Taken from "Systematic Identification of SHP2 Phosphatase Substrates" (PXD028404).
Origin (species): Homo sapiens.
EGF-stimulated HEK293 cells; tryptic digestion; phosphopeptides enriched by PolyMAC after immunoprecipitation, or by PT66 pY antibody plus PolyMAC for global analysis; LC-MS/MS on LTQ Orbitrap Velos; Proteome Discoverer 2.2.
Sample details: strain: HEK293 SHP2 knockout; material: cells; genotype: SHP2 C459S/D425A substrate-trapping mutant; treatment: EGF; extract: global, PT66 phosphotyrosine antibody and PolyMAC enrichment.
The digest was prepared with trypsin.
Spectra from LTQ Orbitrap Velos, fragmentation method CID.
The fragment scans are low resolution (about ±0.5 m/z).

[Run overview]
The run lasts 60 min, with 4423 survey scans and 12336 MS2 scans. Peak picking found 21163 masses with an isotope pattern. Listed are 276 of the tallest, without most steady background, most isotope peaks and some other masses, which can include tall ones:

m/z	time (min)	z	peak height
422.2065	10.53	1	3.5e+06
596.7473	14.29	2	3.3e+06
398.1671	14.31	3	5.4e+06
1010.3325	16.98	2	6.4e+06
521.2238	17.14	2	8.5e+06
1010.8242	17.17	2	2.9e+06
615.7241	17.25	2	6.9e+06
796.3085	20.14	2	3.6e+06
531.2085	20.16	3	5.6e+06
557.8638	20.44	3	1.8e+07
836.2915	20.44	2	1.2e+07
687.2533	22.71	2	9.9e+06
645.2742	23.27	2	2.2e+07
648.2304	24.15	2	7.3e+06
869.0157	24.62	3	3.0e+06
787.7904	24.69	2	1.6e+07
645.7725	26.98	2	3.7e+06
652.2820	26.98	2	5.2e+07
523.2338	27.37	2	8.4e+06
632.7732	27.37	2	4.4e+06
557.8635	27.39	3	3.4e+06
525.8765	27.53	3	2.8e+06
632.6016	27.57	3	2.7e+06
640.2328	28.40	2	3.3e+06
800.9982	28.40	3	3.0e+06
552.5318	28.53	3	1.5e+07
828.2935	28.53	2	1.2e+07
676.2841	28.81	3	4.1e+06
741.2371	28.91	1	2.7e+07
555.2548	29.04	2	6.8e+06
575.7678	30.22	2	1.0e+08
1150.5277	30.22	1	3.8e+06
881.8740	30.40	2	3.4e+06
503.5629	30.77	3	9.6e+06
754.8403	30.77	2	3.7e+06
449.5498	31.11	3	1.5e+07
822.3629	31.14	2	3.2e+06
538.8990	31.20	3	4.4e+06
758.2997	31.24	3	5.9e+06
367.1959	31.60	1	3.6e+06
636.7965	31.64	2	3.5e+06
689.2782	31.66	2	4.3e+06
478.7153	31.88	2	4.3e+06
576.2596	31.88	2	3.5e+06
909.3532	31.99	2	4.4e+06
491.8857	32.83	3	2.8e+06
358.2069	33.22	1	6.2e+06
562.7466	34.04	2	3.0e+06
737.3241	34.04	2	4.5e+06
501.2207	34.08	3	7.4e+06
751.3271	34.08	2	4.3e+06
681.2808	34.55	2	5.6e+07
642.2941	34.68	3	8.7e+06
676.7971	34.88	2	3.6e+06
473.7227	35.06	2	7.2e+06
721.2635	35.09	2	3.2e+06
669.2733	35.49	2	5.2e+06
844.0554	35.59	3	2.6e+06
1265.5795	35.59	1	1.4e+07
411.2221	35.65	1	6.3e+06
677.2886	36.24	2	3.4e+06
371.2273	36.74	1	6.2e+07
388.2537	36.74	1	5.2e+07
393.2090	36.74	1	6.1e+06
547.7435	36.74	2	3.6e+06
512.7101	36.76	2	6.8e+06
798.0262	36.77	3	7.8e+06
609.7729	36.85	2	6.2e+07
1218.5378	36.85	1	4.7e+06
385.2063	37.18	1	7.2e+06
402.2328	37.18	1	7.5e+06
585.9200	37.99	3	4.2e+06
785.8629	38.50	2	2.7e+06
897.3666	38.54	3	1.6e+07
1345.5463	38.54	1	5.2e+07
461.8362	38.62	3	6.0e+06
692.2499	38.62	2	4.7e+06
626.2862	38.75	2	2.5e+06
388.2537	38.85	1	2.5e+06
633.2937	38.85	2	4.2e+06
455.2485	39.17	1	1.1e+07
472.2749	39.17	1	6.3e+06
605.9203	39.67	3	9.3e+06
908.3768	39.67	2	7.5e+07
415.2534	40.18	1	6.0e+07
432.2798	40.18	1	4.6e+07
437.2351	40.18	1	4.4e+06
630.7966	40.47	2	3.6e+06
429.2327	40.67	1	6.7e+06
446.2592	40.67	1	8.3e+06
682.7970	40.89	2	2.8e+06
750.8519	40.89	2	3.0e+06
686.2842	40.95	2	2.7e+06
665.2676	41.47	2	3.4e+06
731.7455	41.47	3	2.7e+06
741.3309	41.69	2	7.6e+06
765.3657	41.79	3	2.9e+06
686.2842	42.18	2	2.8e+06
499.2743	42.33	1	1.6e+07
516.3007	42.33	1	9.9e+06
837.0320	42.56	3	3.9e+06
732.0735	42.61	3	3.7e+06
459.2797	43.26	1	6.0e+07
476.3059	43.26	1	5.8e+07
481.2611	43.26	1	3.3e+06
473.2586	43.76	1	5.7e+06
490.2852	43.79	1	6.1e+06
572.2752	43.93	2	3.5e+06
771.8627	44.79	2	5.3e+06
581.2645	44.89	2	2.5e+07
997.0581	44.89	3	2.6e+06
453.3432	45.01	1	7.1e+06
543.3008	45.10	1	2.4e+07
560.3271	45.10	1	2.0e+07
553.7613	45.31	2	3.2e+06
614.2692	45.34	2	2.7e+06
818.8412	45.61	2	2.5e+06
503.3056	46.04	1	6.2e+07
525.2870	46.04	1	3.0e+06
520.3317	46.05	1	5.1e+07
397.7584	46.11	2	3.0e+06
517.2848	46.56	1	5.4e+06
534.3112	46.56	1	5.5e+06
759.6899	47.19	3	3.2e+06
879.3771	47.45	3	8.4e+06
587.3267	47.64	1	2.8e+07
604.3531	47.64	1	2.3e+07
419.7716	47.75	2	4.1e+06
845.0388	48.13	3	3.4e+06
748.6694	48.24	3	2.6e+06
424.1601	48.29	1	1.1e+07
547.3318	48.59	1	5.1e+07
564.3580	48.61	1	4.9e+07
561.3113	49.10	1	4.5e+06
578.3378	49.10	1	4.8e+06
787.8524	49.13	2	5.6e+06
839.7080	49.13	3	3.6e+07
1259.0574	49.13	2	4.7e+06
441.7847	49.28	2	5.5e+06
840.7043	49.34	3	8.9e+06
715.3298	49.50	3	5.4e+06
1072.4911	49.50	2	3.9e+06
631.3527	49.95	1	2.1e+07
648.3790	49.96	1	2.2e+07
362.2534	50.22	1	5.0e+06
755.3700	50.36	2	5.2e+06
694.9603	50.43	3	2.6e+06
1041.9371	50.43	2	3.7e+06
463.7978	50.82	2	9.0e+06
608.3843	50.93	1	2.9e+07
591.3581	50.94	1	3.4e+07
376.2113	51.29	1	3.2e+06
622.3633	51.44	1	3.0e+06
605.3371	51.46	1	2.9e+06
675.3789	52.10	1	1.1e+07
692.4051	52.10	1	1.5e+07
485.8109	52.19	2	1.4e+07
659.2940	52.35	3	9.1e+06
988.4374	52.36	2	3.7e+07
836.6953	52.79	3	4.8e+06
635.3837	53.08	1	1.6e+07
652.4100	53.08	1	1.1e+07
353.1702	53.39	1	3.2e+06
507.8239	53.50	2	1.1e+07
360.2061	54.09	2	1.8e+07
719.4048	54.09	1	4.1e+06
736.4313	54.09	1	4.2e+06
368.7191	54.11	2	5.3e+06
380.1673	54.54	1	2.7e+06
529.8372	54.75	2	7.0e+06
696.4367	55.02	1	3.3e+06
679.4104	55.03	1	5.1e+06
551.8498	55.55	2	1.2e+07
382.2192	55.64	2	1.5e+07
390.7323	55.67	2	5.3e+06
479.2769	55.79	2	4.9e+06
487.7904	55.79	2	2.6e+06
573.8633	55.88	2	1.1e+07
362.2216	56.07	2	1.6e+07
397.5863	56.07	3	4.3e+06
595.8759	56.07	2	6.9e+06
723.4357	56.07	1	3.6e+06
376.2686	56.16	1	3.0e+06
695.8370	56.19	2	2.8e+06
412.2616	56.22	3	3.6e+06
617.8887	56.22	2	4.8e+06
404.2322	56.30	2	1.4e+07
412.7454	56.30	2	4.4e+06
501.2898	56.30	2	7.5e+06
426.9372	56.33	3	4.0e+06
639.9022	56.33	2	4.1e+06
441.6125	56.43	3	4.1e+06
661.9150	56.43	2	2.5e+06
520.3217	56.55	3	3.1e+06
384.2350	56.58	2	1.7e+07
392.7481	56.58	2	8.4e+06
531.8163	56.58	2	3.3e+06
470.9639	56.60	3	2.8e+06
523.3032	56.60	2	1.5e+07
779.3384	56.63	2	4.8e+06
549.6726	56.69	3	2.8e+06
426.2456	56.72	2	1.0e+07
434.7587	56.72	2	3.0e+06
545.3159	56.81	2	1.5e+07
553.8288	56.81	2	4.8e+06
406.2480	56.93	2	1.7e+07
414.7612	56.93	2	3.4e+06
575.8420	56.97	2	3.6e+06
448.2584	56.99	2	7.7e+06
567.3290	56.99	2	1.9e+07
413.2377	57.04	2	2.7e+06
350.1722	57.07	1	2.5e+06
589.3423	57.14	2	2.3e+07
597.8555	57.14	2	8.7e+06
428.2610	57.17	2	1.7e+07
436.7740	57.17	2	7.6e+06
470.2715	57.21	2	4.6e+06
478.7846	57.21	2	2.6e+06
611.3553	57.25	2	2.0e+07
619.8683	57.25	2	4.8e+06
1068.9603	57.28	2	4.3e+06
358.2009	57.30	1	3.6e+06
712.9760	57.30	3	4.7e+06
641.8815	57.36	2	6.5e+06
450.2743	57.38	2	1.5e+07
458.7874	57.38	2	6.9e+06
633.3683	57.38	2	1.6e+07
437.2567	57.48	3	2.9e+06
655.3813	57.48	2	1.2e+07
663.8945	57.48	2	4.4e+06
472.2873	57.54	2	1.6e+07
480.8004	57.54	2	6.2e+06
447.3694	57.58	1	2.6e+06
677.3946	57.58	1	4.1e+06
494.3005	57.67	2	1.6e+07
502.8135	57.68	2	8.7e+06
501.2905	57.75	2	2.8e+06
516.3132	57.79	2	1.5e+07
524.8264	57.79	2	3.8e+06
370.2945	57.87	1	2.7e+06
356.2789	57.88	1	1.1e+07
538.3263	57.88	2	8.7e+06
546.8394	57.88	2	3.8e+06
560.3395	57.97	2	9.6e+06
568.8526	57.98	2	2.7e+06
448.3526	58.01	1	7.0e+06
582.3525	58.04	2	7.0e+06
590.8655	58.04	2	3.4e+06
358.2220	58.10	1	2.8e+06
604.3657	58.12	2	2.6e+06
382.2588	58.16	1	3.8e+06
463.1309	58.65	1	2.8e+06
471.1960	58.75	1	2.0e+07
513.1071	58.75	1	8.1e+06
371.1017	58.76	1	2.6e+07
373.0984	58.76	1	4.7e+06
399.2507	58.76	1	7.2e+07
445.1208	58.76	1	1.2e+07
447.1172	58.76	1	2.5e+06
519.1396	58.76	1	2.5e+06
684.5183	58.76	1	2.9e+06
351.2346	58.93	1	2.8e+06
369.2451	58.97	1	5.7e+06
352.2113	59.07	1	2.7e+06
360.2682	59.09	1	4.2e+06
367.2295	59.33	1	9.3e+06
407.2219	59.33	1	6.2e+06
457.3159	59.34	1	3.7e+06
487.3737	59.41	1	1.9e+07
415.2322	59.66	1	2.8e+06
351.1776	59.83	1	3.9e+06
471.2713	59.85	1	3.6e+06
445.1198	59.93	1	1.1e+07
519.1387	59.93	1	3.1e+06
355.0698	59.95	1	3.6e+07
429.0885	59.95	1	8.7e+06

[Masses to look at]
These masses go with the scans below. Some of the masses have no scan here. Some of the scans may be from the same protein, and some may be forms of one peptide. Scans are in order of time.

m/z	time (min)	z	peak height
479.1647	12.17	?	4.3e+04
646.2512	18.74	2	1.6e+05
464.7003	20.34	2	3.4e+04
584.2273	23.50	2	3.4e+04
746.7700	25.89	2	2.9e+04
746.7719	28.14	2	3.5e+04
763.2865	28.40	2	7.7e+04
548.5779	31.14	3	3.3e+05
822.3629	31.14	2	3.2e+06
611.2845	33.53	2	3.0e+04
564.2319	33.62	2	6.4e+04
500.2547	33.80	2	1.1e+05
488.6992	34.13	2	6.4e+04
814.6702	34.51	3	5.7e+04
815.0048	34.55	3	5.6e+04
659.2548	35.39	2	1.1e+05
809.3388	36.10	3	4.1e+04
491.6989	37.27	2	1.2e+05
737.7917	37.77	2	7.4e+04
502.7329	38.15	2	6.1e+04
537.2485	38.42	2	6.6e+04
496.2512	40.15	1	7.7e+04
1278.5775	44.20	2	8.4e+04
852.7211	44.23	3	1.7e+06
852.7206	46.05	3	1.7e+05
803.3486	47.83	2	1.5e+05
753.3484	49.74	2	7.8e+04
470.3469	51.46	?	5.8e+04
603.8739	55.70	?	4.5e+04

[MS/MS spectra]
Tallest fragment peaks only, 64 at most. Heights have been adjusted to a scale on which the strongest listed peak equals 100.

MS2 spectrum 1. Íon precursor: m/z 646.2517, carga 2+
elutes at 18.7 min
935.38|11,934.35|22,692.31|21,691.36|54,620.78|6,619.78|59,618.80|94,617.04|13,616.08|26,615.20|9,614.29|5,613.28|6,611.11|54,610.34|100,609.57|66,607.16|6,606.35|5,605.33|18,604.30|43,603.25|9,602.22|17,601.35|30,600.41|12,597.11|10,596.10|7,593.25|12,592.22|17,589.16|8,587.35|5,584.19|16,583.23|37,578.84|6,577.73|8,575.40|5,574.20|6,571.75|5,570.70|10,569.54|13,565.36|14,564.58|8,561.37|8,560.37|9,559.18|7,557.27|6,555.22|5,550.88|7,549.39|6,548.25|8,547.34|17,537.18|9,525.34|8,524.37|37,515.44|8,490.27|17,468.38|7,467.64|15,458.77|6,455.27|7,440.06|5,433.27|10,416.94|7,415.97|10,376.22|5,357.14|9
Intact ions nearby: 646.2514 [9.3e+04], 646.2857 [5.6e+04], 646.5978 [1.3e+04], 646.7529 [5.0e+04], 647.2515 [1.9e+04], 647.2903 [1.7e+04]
Sequence: EDIY[+79.9663]SGGGGGGSR
Estimated probability: 0.99
Protein: Heterogeneous nuclear ribonucleoprotein A0 (HNRNPA0, Q13151)
Assigned peaks:
mz,ion
376.22,y4+
433.27,y5+
490.27,y6+
547.34,y7+
604.30,y8+
691.36,y9+
934.35,y10+
524.37,y11++
601.35,b4+
587.35,y8-NH3+
583.23,b4-H2O+
548.25,y7+ isotope
584.19,b4-H2O+ isotope
605.33,y8+ isotope
692.31,y9+ isotope
935.38,y10+ isotope

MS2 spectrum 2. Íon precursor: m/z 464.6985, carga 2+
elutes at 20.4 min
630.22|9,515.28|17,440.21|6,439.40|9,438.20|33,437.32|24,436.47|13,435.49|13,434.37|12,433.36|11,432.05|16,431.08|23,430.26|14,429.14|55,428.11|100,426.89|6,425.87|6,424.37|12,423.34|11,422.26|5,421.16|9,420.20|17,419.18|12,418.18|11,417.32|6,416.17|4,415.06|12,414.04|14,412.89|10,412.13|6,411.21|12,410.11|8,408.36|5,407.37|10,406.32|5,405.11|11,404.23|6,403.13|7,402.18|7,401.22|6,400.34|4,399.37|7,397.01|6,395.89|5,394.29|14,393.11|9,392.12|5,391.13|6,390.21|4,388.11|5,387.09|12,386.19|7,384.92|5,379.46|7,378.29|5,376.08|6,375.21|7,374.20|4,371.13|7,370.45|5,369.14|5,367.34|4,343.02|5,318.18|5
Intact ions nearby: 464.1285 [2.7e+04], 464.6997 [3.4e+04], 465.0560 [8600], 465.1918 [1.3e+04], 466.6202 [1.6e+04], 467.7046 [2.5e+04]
Sequence: LGQDPY[+79.9663]R
Estimated probability: 0.90
Protein: Protein SON (SON, P18583)
Assigned peaks:
mz,ion
418.18,y2+
515.28,y3+
630.22,y4+

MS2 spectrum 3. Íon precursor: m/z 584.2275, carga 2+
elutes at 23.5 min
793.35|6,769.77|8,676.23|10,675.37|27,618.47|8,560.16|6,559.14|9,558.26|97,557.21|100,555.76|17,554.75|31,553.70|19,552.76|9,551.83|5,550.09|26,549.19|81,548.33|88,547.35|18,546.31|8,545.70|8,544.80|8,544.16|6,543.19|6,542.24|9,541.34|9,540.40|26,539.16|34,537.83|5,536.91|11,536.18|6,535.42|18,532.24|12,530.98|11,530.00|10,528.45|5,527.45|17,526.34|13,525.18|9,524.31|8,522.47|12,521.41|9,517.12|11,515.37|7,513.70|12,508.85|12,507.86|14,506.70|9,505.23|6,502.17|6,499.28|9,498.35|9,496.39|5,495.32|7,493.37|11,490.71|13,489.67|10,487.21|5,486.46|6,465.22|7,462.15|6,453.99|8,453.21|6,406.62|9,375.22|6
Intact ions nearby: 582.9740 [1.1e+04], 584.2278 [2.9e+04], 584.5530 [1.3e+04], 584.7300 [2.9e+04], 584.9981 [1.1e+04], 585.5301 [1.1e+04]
Sequence: [-17.0265]-QDEHGY[+79.9663]ISR
Estimated probability: 0.90
Protein: Heat shock protein beta-1 (HSPB1, P04792)
Assigned peaks:
mz,ion
375.22,y3+
618.47,y4+
675.37,y5+
493.37,b4+
793.35,b6+
532.24,b5-H2O+
676.23,y5+ isotope

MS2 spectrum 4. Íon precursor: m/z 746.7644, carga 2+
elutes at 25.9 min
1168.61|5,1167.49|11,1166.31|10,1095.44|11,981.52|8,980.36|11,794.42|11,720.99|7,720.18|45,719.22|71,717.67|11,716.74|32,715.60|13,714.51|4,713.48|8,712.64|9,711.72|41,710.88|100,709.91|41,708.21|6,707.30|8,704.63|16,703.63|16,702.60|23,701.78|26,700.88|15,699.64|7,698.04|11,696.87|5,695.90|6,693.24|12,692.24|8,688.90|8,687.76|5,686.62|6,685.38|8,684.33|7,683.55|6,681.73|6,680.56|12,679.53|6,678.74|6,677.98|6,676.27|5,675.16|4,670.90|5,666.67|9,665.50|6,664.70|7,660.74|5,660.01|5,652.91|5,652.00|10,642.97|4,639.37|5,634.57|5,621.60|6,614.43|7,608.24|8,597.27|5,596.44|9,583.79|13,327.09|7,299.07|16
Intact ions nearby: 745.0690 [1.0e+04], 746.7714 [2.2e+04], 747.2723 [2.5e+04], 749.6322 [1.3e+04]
Sequence: YYADGEDAY[+79.9663]AM[+15.9949]K
Estimated probability: 0.90
Protein: N-alpha-acetyltransferase 10 (NAA10, P41227) (or a close relative)
Assigned peaks:
mz,ion
608.24,y4+
794.42,y6+
980.36,y8+
1095.44,y9+
1166.31,y10+
583.79,y10++
327.09,b2+
299.07,a2+
981.52,y8+ isotope

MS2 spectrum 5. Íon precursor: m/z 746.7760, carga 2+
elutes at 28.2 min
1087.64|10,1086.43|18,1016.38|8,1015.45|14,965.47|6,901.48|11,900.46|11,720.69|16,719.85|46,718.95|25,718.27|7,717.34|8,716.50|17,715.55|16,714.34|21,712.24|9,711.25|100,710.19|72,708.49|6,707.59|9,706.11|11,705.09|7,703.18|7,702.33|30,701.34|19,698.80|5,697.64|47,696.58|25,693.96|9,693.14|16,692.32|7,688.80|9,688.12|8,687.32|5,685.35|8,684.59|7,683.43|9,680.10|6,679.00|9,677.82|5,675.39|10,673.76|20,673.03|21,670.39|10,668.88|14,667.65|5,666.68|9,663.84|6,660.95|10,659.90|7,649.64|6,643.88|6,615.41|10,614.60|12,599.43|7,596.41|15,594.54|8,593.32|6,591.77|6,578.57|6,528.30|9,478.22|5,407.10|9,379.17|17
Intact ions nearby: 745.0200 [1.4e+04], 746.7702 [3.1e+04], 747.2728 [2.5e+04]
Sequence: YY[+79.9663]ADGEDAYAM[+15.9949]K
Estimated probability: 0.80
Alternatives: Y[+79.9663]YADGEDAYAM[+15.9949]K (0.10)
Localization is not certain.
Protein: N-alpha-acetyltransferase 10 (NAA10, P41227) (or a close relative)
Assigned peaks (best match):
mz,ion
528.30,y4+
599.43,y5+
714.34,y6+
900.46,y8+
1015.45,y9+
1086.43,y10+
407.10,b2+
478.22,b3+
593.32,b4+
965.47,b8+
379.17,a2+
1016.38,y9+ isotope

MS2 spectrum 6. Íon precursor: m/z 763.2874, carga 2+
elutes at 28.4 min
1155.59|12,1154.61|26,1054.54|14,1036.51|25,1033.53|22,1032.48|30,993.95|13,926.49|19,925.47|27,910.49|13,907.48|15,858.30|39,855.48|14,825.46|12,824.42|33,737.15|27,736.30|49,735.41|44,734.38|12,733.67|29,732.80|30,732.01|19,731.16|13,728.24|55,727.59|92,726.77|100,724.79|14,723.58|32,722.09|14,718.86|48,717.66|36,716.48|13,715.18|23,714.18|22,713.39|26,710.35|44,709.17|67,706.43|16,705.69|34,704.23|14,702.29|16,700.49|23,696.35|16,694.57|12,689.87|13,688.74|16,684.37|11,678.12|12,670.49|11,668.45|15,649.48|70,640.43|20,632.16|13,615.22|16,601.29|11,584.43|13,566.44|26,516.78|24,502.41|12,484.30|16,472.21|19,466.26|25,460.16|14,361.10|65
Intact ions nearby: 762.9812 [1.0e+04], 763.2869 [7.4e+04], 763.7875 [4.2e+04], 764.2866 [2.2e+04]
Sequence: DIY[+79.9663]ETDY[+79.9663]YRK
Estimated probability: 0.70
Alternatives: DIY[+79.9663]ETDYY[+79.9663]RK (0.30)
Localization is not certain.
Protein: Insulin-like growth factor 1 receptor (IGF1R, P08069) (or a close relative)
Assigned peaks (best match):
mz,ion
466.26,y3+
709.17,y4+
824.42,y5+
925.47,y6+
1054.54,y7+
649.48,y8++
705.69,y9++
472.21,b3+
601.29,b4+
702.29,b5+
825.46,y5+ isotope
926.49,y6+ isotope

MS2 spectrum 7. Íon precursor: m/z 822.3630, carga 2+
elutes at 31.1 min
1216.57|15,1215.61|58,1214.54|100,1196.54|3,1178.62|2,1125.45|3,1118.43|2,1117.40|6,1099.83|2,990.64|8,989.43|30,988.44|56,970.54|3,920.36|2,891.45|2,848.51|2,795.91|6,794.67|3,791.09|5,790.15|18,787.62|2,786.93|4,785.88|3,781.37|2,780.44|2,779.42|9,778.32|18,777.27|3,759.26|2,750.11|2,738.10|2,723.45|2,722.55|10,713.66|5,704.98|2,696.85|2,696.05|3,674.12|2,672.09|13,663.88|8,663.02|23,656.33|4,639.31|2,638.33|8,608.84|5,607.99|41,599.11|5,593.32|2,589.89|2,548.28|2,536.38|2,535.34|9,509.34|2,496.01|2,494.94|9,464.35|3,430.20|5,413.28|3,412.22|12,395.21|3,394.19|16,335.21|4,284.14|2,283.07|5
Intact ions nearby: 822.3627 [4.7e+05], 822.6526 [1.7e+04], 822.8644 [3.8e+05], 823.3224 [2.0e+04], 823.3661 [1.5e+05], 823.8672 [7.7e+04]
Sequence: EATQPEPIY[+79.9663]AESTK
Estimated probability: 0.99
Protein: Inactive tyrosine-protein kinase PRAG1 (PRAG1, Q86YV5)
Assigned peaks:
mz,ion
335.21,y3+
464.35,y4+
535.34,y5+
778.32,y6+
891.45,y7+
988.44,y8+
494.94,y8++
1117.40,y9+
1214.54,y10+
607.99,y10++
672.09,y11++
722.55,y12++
430.20,b4+
656.33,b6+
1196.54,y10-H2O+
663.02,y11-H2O++
412.22,b4-H2O+
638.33,b6-H2O+
848.51,b8-H2O+
536.38,y5+ isotope
779.42,y6+ isotope
989.43,y8+ isotope
1118.43,y9+ isotope
1215.61,y10+ isotope

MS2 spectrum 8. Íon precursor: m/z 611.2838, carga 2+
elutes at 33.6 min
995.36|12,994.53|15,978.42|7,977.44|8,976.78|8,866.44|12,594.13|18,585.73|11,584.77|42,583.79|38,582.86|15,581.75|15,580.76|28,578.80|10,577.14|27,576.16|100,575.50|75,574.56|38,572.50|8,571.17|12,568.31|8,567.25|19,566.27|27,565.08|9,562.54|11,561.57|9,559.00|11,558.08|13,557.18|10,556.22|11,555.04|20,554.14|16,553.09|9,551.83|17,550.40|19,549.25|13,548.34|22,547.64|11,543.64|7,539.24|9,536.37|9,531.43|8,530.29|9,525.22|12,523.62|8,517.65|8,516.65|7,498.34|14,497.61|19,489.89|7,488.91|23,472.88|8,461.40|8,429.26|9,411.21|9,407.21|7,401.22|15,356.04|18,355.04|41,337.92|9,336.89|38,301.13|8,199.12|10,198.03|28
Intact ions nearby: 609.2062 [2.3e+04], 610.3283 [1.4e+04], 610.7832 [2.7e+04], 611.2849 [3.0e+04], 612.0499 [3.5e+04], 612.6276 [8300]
Sequence: ILQY[+79.9663]SEPYK picked at isotope +1
Estimated probability: 0.30
Alternatives: ILQYS[+79.9663]EPYK picked at isotope +1 (0.25)
Localization is not certain.
Protein: Protein AHNAK2 (AHNAK2, Q8IVF2), if the peptide is right
Assigned peaks (best match):
mz,ion
407.21,y3+
536.37,y4+
866.44,y6+
994.53,y7+
355.04,b3+
995.36,y7+ isotope

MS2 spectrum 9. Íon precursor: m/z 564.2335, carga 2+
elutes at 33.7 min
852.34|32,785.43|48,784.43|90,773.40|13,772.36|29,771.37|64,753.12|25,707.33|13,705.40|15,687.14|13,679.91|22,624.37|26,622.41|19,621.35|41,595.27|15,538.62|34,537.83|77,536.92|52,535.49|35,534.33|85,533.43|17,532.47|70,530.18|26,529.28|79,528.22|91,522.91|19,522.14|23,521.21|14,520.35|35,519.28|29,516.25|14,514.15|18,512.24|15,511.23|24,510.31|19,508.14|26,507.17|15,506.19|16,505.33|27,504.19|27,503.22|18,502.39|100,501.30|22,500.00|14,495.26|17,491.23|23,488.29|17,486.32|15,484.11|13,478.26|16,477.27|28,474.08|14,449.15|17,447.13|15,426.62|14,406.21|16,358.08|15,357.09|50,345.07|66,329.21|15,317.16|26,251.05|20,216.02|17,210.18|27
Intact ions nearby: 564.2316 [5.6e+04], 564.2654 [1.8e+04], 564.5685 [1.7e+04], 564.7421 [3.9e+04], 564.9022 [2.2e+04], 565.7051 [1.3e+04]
Sequence: IY[+79.9663]FM[+15.9949]AGSSR
Estimated probability: 0.90
Protein: Endoplasmin (HSP90B1, P14625)
Assigned peaks:
mz,ion
406.21,y4+
477.27,y5+
624.37,y6+
771.37,y7+
357.09,b2+
504.19,b3+
329.21,a2+
358.08,b2+ isotope
772.36,y7+ isotope

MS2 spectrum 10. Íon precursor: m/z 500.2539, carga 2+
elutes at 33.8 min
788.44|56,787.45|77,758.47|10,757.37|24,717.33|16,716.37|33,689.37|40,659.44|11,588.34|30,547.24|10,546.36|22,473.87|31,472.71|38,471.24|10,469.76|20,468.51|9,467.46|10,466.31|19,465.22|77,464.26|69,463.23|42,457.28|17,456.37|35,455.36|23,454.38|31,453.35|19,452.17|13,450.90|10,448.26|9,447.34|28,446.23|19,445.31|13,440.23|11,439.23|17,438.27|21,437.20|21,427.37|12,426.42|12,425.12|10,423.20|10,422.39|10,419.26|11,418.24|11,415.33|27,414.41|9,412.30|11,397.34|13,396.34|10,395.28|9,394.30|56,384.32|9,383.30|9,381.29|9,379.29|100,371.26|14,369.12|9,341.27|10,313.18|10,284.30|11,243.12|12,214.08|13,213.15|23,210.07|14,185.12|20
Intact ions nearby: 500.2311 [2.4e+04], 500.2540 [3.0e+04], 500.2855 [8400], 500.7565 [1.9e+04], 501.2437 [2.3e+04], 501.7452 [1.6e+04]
Sequence: VIAGLY[+79.9663]QR
Estimated probability: 0.98
Protein: DNA-dependent protein kinase catalytic subunit (PRKDC, P78527)
Assigned peaks:
mz,ion
546.36,y3+
659.44,y4+
716.37,y5+
787.45,y6+
394.30,y6++
450.90,y7++
213.15,b2+
284.30,b3+
341.27,b4+
454.38,b5+
547.24,y3+ isotope
717.33,y5+ isotope

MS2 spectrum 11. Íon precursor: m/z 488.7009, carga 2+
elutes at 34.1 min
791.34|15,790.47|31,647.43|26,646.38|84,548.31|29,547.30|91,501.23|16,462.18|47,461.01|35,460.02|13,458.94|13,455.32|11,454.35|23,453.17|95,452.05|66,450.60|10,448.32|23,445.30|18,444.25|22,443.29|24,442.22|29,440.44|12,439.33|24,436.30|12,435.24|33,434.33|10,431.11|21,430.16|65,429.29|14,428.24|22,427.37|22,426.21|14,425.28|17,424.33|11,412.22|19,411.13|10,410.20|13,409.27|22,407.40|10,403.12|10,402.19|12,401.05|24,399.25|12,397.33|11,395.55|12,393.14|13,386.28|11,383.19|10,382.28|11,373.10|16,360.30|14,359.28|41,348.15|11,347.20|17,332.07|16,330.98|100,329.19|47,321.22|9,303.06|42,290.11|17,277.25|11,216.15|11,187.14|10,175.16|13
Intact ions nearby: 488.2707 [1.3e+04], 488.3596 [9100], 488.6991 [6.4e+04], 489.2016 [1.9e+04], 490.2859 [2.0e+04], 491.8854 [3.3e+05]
Sequence: SY[+79.9663]VAWDR
Estimated probability: 0.95
Protein: DNA-dependent protein kinase catalytic subunit (PRKDC, P78527)
Assigned peaks:
mz,ion
175.16,y1+
290.11,y2+
547.30,y4+
646.38,y5+
330.98,b2+
430.16,b3+
501.23,b4+
412.22,b3-H2O+
303.06,a2+
431.11,b3+ isotope
548.31,y4+ isotope
647.43,y5+ isotope

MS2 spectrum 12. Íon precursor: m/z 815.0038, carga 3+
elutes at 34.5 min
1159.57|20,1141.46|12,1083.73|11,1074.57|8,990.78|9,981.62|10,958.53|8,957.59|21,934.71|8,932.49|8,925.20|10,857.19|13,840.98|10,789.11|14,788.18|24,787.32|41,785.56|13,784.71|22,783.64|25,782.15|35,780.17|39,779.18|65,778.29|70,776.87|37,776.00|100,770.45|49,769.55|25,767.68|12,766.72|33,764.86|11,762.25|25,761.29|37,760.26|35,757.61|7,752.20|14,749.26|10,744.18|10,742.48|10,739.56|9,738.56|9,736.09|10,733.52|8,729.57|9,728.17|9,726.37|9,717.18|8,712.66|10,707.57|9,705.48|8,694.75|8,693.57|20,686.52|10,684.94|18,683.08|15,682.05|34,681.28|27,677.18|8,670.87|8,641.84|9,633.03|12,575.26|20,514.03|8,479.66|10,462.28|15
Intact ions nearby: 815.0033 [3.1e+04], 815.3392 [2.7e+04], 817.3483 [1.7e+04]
Sequence: EM[+15.9949]EHNTVC[+58.0055]AAGTS[+79.9663]PVGEIGEEK picked at isotope +1
Estimated probability: 0.65
Alternatives: EM[+15.9949]EHNTVC[+58.0055]AAGT[+79.9663]SPVGEIGEEK picked at isotope +1 (0.10)
Localization is not certain.
Protein: Protein SON (SON, P18583), if the peptide is right
Assigned peaks (best match):
mz,ion
462.28,y4+
575.26,y5+
761.29,y7+
957.59,y9+
641.84,y12++
677.18,y13++
857.19,b7+
934.71,b17++
514.03,y10-H3PO4++
1074.57,y20-H2O++
782.15,prec-H3PO4+++
958.53,y9+ isotope

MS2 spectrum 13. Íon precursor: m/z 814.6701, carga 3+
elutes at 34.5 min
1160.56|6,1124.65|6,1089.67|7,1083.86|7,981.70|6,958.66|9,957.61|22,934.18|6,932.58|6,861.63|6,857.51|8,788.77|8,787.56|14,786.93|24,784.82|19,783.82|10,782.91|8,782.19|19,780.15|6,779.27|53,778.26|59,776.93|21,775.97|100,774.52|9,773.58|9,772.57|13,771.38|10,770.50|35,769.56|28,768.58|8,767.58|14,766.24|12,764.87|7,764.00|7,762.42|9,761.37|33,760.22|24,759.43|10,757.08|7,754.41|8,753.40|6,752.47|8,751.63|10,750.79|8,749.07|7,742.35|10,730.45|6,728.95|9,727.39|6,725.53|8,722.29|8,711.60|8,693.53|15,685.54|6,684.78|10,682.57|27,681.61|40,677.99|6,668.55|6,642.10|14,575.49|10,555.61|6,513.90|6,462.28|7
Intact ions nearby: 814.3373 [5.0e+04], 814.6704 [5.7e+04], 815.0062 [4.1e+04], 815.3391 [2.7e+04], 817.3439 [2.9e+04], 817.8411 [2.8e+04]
Sequence: EM[+15.9949]EHNTVC[+58.0055]AAGTS[+79.9663]PVGEIGEEK
Estimated probability: 0.80
Protein: Protein SON (SON, P18583), if the peptide is right
Assigned peaks:
mz,ion
462.28,y4+
575.49,y5+
761.37,y7+
957.61,y9+
1124.65,y10+
642.10,y12++
857.51,b7+
1160.56,b10+
513.90,y10-H3PO4++
782.91,b14-H2O++
782.19,prec-H3PO4+++
762.42,y7+ isotope
958.66,y9+ isotope

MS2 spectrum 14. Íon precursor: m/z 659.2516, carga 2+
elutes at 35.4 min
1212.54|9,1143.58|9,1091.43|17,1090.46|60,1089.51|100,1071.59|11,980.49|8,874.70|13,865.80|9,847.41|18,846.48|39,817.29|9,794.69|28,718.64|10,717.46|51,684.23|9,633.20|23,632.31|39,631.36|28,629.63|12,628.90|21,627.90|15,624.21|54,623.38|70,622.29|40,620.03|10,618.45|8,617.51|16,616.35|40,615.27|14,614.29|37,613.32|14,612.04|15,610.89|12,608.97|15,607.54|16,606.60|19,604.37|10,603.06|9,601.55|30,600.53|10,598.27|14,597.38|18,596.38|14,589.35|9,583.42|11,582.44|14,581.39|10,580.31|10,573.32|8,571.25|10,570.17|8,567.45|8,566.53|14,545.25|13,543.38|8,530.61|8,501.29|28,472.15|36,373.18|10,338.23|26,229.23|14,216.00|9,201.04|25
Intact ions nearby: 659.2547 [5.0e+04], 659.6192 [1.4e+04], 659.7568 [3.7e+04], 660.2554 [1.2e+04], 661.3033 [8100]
Sequence: DIY[+79.9663]ETDYYR
Estimated probability: 0.99
Protein: Insulin-like growth factor 1 receptor (IGF1R, P08069) (or a close relative)
Assigned peaks:
mz,ion
338.23,y2+
501.29,y3+
616.35,y4+
717.46,y5+
846.48,y6+
1089.51,y7+
545.25,y7++
229.23,b2+
472.15,b3+
817.29,b6+
980.49,b7+
1143.58,b8+
684.23,b5-H2O+
573.32,a4+
617.51,y4+ isotope
718.64,y5+ isotope
847.41,y6+ isotope
1090.46,y7+ isotope

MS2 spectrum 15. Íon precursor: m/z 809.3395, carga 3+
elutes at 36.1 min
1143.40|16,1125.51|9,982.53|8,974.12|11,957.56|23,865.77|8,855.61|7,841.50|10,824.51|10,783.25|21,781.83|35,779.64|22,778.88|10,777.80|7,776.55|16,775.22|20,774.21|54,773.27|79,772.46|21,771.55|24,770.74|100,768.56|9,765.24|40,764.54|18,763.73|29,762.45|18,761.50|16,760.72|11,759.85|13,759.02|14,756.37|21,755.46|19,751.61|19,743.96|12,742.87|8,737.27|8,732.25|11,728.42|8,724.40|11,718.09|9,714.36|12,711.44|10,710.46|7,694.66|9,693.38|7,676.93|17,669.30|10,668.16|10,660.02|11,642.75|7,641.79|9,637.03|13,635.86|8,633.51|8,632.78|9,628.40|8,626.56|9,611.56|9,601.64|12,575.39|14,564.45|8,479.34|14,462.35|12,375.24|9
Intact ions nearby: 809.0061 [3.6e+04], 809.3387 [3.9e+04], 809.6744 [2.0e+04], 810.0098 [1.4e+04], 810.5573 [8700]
Sequence: EMEHNTVC[+58.0055]AAGTS[+79.9663]PVGEIGEEK
Estimated probability: 0.55
Alternatives: EMEHNTVC[+58.0055]AAGT[+79.9663]SPVGEIGEEK (0.30)
Localization is not certain.
Protein: Protein SON (SON, P18583)
Assigned peaks (best match):
mz,ion
462.35,y4+
575.39,y5+
761.50,y7+
957.56,y9+
641.79,y12++
841.50,b7+
601.64,b11++
628.40,y13-H3PO4++
724.40,b6-H2O+
824.51,b15-H2O++ or b7-NH3+

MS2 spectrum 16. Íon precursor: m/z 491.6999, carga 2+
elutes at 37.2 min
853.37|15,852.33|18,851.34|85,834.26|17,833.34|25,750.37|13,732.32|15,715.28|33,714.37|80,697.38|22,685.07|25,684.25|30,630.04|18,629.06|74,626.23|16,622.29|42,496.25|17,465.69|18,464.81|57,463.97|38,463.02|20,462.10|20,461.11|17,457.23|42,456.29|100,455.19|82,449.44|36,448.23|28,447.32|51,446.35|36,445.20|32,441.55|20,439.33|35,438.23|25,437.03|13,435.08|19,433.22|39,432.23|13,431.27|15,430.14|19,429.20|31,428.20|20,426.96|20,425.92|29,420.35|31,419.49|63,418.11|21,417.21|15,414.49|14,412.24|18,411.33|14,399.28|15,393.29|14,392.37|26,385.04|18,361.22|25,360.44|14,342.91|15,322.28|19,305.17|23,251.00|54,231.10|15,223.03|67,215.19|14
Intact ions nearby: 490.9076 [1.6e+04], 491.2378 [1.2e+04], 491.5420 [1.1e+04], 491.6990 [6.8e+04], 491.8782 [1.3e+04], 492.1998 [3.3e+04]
Sequence: SYAGY[+79.9663]QTL
Estimated probability: 0.95
Protein: Isoform LAMP-2B of Lysosome-associated membrane glycoprotein 2 (LAMP2, P13473-2)
Assigned peaks:
mz,ion
361.22,y3+
732.32,y6+
251.00,b2+
322.28,b3+
622.29,b5+
750.37,b6+
851.34,b7+
215.19,y2-H2O+
833.34,b7-H2O+
223.03,a2+
852.33,b7+ isotope

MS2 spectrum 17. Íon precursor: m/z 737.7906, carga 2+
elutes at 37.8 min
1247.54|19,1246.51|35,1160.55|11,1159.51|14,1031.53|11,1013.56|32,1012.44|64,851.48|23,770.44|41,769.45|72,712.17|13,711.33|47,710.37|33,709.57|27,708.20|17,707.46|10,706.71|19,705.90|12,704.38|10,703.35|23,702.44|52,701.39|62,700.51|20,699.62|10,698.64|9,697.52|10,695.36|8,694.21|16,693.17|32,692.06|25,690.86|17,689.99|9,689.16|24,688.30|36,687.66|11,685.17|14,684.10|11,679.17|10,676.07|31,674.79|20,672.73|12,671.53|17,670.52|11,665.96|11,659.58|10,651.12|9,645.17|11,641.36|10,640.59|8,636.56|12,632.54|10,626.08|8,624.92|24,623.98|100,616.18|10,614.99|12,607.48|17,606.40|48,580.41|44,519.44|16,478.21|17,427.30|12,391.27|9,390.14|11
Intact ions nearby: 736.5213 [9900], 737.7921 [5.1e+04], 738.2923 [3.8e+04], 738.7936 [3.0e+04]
Sequence: EVSFY[+79.9663]YSEENK
Estimated probability: 0.99
Protein: Insulin-like growth factor 1 receptor (IGF1R, P08069)
Assigned peaks:
mz,ion
519.44,y4+
606.40,y5+
769.45,y6+
1012.44,y7+
1159.51,y8+
580.41,y8++
1246.51,y9+
623.98,y9++
688.30,b5-H2O+
851.48,b6-H2O+
607.48,y5+ isotope
770.44,y6+ isotope
1013.56,y7+ isotope
1160.55,y8+ isotope
1247.54,y9+ isotope

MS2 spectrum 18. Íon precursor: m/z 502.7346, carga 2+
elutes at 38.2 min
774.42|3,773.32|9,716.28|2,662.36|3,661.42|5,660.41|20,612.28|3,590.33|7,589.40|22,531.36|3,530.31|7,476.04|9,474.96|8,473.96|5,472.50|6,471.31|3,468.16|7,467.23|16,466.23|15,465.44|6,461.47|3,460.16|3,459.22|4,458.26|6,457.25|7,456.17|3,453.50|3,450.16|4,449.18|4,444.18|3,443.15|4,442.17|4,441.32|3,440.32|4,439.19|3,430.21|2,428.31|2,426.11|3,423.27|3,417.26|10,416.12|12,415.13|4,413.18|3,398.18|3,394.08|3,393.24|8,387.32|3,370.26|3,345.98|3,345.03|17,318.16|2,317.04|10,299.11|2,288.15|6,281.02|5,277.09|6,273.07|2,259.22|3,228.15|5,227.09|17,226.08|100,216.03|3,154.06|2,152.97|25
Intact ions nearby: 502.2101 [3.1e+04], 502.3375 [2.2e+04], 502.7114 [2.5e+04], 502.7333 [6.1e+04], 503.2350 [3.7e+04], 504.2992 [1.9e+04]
Sequence: TY[+79.9663]APVAFR
Estimated probability: 0.80
Alternatives: T[+79.9663]YAPVAFR (0.10)
Localization is not certain.
Protein: Phosphatidylinositol 4-phosphate 5-kinase type-1 alpha (PIP5K1A, Q99755) (or a close relative)
Assigned peaks (best match):
mz,ion
393.24,y3+
589.40,y5+
660.41,y6+
345.03,b2+
416.12,b3+
612.28,b5+
398.18,b3-H2O+
317.04,a2+
394.08,y3+ isotope
590.33,y5+ isotope
661.42,y6+ isotope

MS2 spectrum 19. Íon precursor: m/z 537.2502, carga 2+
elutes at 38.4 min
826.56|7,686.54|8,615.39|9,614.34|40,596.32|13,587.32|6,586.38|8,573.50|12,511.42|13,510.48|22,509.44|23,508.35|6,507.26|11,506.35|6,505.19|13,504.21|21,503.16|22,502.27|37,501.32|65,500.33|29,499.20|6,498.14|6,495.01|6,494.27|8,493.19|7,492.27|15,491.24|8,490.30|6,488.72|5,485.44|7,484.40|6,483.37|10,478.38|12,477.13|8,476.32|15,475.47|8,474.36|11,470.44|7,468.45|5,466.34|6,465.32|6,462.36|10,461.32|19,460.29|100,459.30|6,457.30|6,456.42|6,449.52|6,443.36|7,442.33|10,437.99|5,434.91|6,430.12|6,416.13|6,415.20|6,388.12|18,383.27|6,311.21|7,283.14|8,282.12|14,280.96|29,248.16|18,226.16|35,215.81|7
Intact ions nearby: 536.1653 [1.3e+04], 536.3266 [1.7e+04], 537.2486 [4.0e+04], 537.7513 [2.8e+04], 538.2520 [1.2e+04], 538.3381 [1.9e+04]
Sequence: SGY[+79.9663]LLPDTK
Estimated probability: 0.95
Protein: Endoplasmin (HSP90B1, P14625)
Assigned peaks:
mz,ion
248.16,y2+
460.29,y4+
573.50,y5+
686.54,y6+
465.32,y7++
388.12,b3+
501.32,b4+
614.34,b5+
442.33,y4-H2O+
596.32,b5-H2O+
461.32,y4+ isotope
615.39,b5+ isotope

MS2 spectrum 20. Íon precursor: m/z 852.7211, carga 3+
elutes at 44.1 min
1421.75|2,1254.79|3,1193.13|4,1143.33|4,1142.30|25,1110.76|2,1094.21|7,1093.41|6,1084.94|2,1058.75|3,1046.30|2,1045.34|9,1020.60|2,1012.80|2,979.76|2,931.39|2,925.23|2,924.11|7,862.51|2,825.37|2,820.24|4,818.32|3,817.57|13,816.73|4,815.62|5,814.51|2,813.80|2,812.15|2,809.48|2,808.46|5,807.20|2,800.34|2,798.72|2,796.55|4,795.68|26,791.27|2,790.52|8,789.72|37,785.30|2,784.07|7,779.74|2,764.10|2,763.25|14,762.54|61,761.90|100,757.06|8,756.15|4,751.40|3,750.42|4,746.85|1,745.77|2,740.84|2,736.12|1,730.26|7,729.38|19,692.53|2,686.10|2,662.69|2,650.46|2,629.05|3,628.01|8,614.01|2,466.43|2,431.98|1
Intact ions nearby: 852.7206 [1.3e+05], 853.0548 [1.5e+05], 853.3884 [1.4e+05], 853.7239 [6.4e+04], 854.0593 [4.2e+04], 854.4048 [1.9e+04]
Sequence: ATTPPNQGRPDS[+79.9663]PVY[+79.9663]ANLQELK
Estimated probability: 0.95
Protein: Rho GTPase-activating protein 12 (ARHGAP12, Q8IWW6)
Assigned peaks:
mz,ion
815.62,y7+
1254.79,y10+
628.01,y10++
817.57,y13++
924.11,y15++
1045.34,y17++
1142.30,y19++
761.90,y19+++
795.68,y20+++
808.46,y13-H2O++
862.51,b15-H2O++
729.38,y18+++ or y19-H3PO4+++
789.72,y20-H2O+++ or y20-NH3+++

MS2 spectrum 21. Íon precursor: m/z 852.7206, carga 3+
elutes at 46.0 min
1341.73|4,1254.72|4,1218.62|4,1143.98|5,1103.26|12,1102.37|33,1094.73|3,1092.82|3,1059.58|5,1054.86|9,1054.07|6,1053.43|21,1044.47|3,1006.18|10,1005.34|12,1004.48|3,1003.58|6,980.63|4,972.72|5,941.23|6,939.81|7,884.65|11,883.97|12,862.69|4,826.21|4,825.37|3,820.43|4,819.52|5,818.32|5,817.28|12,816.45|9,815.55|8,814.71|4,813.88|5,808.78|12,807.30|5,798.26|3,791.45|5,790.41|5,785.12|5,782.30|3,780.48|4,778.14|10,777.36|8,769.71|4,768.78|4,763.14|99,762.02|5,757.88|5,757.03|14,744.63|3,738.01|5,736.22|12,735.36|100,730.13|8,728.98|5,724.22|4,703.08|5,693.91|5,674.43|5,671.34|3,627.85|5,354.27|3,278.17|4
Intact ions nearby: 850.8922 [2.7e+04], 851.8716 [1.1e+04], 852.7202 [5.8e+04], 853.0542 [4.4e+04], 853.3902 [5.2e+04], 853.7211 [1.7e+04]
Sequence: ATT[+79.9663]PPNQGRPDSPVY[+79.9663]ANLQELK
Estimated probability: 0.75
Alternatives: AT[+79.9663]TPPNQGRPDSPVY[+79.9663]ANLQELK (0.20)
Localization is not certain.
Protein: Rho GTPase-activating protein 12 (ARHGAP12, Q8IWW6)
Assigned peaks (best match):
mz,ion
815.55,y7+
1254.72,y10+
1341.73,y11+
671.34,y11++
728.98,y12++
777.36,y13++
883.97,y15++
1005.34,y17++
1053.43,y18++
1102.37,y19++
735.36,y19+++
354.27,b3+
790.41,b7+
1003.58,b9+
763.14,y20-H3PO4+++
1004.48,b9+ isotope

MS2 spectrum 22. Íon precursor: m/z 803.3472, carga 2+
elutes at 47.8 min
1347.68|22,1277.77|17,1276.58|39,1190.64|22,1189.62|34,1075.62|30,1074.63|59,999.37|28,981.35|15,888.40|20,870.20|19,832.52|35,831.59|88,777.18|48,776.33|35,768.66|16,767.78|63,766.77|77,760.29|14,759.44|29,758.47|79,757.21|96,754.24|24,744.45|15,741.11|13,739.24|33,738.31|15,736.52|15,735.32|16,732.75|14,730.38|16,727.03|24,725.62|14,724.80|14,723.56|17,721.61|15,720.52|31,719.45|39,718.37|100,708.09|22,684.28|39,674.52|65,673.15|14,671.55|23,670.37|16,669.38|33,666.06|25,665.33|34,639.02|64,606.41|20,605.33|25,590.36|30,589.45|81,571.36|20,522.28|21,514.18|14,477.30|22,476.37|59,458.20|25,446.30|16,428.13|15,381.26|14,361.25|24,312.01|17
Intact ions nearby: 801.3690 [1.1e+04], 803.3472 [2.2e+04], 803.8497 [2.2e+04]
Sequence: EEASDY[+79.9663]LELDTIK
Estimated probability: 0.99
Protein: Endoplasmin (HSP90B1, P14625)
Assigned peaks:
mz,ion
361.25,y3+
476.37,y4+
589.45,y5+
718.37,y6+
831.59,y7+
1074.63,y8+
1189.62,y9+
1276.58,y10+
639.02,y10++
1347.68,y11+
674.52,y11++
739.24,y12++
888.40,b7+
571.36,y5-H2O+
514.18,b5-H2O+
999.37,b8-H2O+
477.30,y4+ isotope
590.36,y5+ isotope
719.45,y6+ isotope
832.52,y7+ isotope
1075.62,y8+ isotope
1190.64,y9+ isotope
1277.77,y10+ isotope

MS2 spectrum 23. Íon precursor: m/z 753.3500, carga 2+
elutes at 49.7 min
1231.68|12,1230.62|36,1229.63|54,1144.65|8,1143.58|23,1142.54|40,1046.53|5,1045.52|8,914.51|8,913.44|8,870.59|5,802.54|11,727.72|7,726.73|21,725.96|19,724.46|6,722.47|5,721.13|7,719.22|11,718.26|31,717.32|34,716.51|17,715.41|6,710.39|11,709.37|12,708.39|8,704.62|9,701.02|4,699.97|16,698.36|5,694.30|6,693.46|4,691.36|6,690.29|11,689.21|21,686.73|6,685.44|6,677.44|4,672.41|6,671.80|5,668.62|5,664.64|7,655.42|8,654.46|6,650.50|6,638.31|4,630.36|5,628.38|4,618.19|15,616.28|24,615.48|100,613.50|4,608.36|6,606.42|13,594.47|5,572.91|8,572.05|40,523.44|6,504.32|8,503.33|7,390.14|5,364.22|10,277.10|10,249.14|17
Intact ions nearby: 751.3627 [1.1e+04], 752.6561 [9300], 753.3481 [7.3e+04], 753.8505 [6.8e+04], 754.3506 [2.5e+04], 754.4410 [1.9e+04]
Sequence: YISPDQLADLY[+79.9663]K
Estimated probability: 0.99
Protein: Alpha-enolase (ENO1, P06733)
Assigned peaks:
mz,ion
390.14,y2+
503.33,y3+
618.19,y4+
689.21,y5+
802.54,y6+
1045.52,y8+
523.44,y8++
1142.54,y9+
572.05,y9++
1229.63,y10+
615.48,y10++
671.80,y11++
277.10,b2+
364.22,b3+
913.44,y7-NH3+
606.42,y10-H2O++
870.59,b8-H2O+
249.14,a2+
690.29,y5+ isotope
1046.53,y8+ isotope
1143.58,y9+ isotope
1230.62,y10+ isotope

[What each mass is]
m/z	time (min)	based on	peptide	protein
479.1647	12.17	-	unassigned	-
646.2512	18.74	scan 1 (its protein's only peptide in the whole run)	EDIY[+79.9663]SGGGGGGSR	HNRNPA0 (rests on one peptide)
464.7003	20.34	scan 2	LGQDPY[+79.9663]R	SON
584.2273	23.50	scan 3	[-17.0265]-QDEHGY[+79.9663]ISR	HSPB1
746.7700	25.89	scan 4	YYADGEDAY[+79.9663]AM[+15.9949]K	NAA10 (or a close relative)
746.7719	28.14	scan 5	YY[+79.9663]ADGEDAYAM[+15.9949]K (site uncertain)	NAA10 (or a close relative)
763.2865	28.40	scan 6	DIY[+79.9663]ETDY[+79.9663]YRK (site uncertain)	IGF1R (or a close relative)
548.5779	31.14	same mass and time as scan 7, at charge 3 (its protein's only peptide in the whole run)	EATQPEPIY[+79.9663]AESTK	PRAG1 (rests on one peptide)
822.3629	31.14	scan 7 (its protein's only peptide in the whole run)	EATQPEPIY[+79.9663]AESTK	PRAG1 (rests on one peptide)
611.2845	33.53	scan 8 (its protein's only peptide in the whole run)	ILQY[+79.9663]SEPYK picked at isotope +1 (only a guess)	AHNAK2, if the peptide is right (rests on one peptide)
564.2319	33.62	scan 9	IY[+79.9663]FM[+15.9949]AGSSR	HSP90B1
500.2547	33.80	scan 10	VIAGLY[+79.9663]QR	PRKDC
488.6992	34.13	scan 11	SY[+79.9663]VAWDR	PRKDC
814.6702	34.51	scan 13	EM[+15.9949]EHNTVC[+58.0055]AAGTS[+79.9663]PVGEIGEEK (uncertain)	SON, if the peptide is right
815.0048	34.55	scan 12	EM[+15.9949]EHNTVC[+58.0055]AAGTS[+79.9663]PVGEIGEEK picked at isotope +1 (uncertain)	SON, if the peptide is right
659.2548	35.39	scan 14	DIY[+79.9663]ETDYYR	IGF1R (or a close relative)
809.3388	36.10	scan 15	EMEHNTVC[+58.0055]AAGTS[+79.9663]PVGEIGEEK (site uncertain)	SON
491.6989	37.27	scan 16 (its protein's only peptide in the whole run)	SYAGY[+79.9663]QTL	LAMP2 (rests on one peptide)
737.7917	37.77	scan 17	EVSFY[+79.9663]YSEENK	IGF1R
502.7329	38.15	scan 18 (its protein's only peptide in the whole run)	TY[+79.9663]APVAFR (site uncertain)	PIP5K1A (or a close relative) (rests on one peptide)
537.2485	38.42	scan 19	SGY[+79.9663]LLPDTK	HSP90B1
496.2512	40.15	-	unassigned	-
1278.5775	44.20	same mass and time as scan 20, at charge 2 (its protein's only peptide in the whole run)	ATTPPNQGRPDS[+79.9663]PVY[+79.9663]ANLQELK	ARHGAP12 (rests on one peptide)
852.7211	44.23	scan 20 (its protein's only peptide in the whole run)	ATTPPNQGRPDS[+79.9663]PVY[+79.9663]ANLQELK	ARHGAP12 (rests on one peptide)
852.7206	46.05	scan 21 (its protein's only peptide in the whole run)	ATT[+79.9663]PPNQGRPDSPVY[+79.9663]ANLQELK (site uncertain)	ARHGAP12 (rests on one peptide)
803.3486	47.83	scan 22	EEASDY[+79.9663]LELDTIK	HSP90B1
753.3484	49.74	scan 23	YISPDQLADLY[+79.9663]K	ENO1
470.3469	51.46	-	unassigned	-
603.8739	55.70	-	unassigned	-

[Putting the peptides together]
- Scans 2 and 15: 2 peptides of Protein SON (SON, P18583). These scans cover residues 944-950 and 1544-1565 of its 2426 residues. Scans 12 and 13 may belong here too.
- Scans 6, 14 and 17: 3 peptides of Insulin-like growth factor 1 receptor (IGF1R, P08069). These scans cover residues 1159-1168 and 1276-1286 of its 1367 residues. 2 of the peptides could also come from a close relative.
- Scans 9, 19 and 22: 3 peptides of Endoplasmin (HSP90B1, P14625). These scans cover residues 253-265, 538-546 and 725-733 of its 803 residues.
- Scans 10 and 11: 2 peptides of DNA-dependent protein kinase catalytic subunit (PRKDC, P78527). These scans cover residues 882-888 and 3373-3380 of its 4128 residues.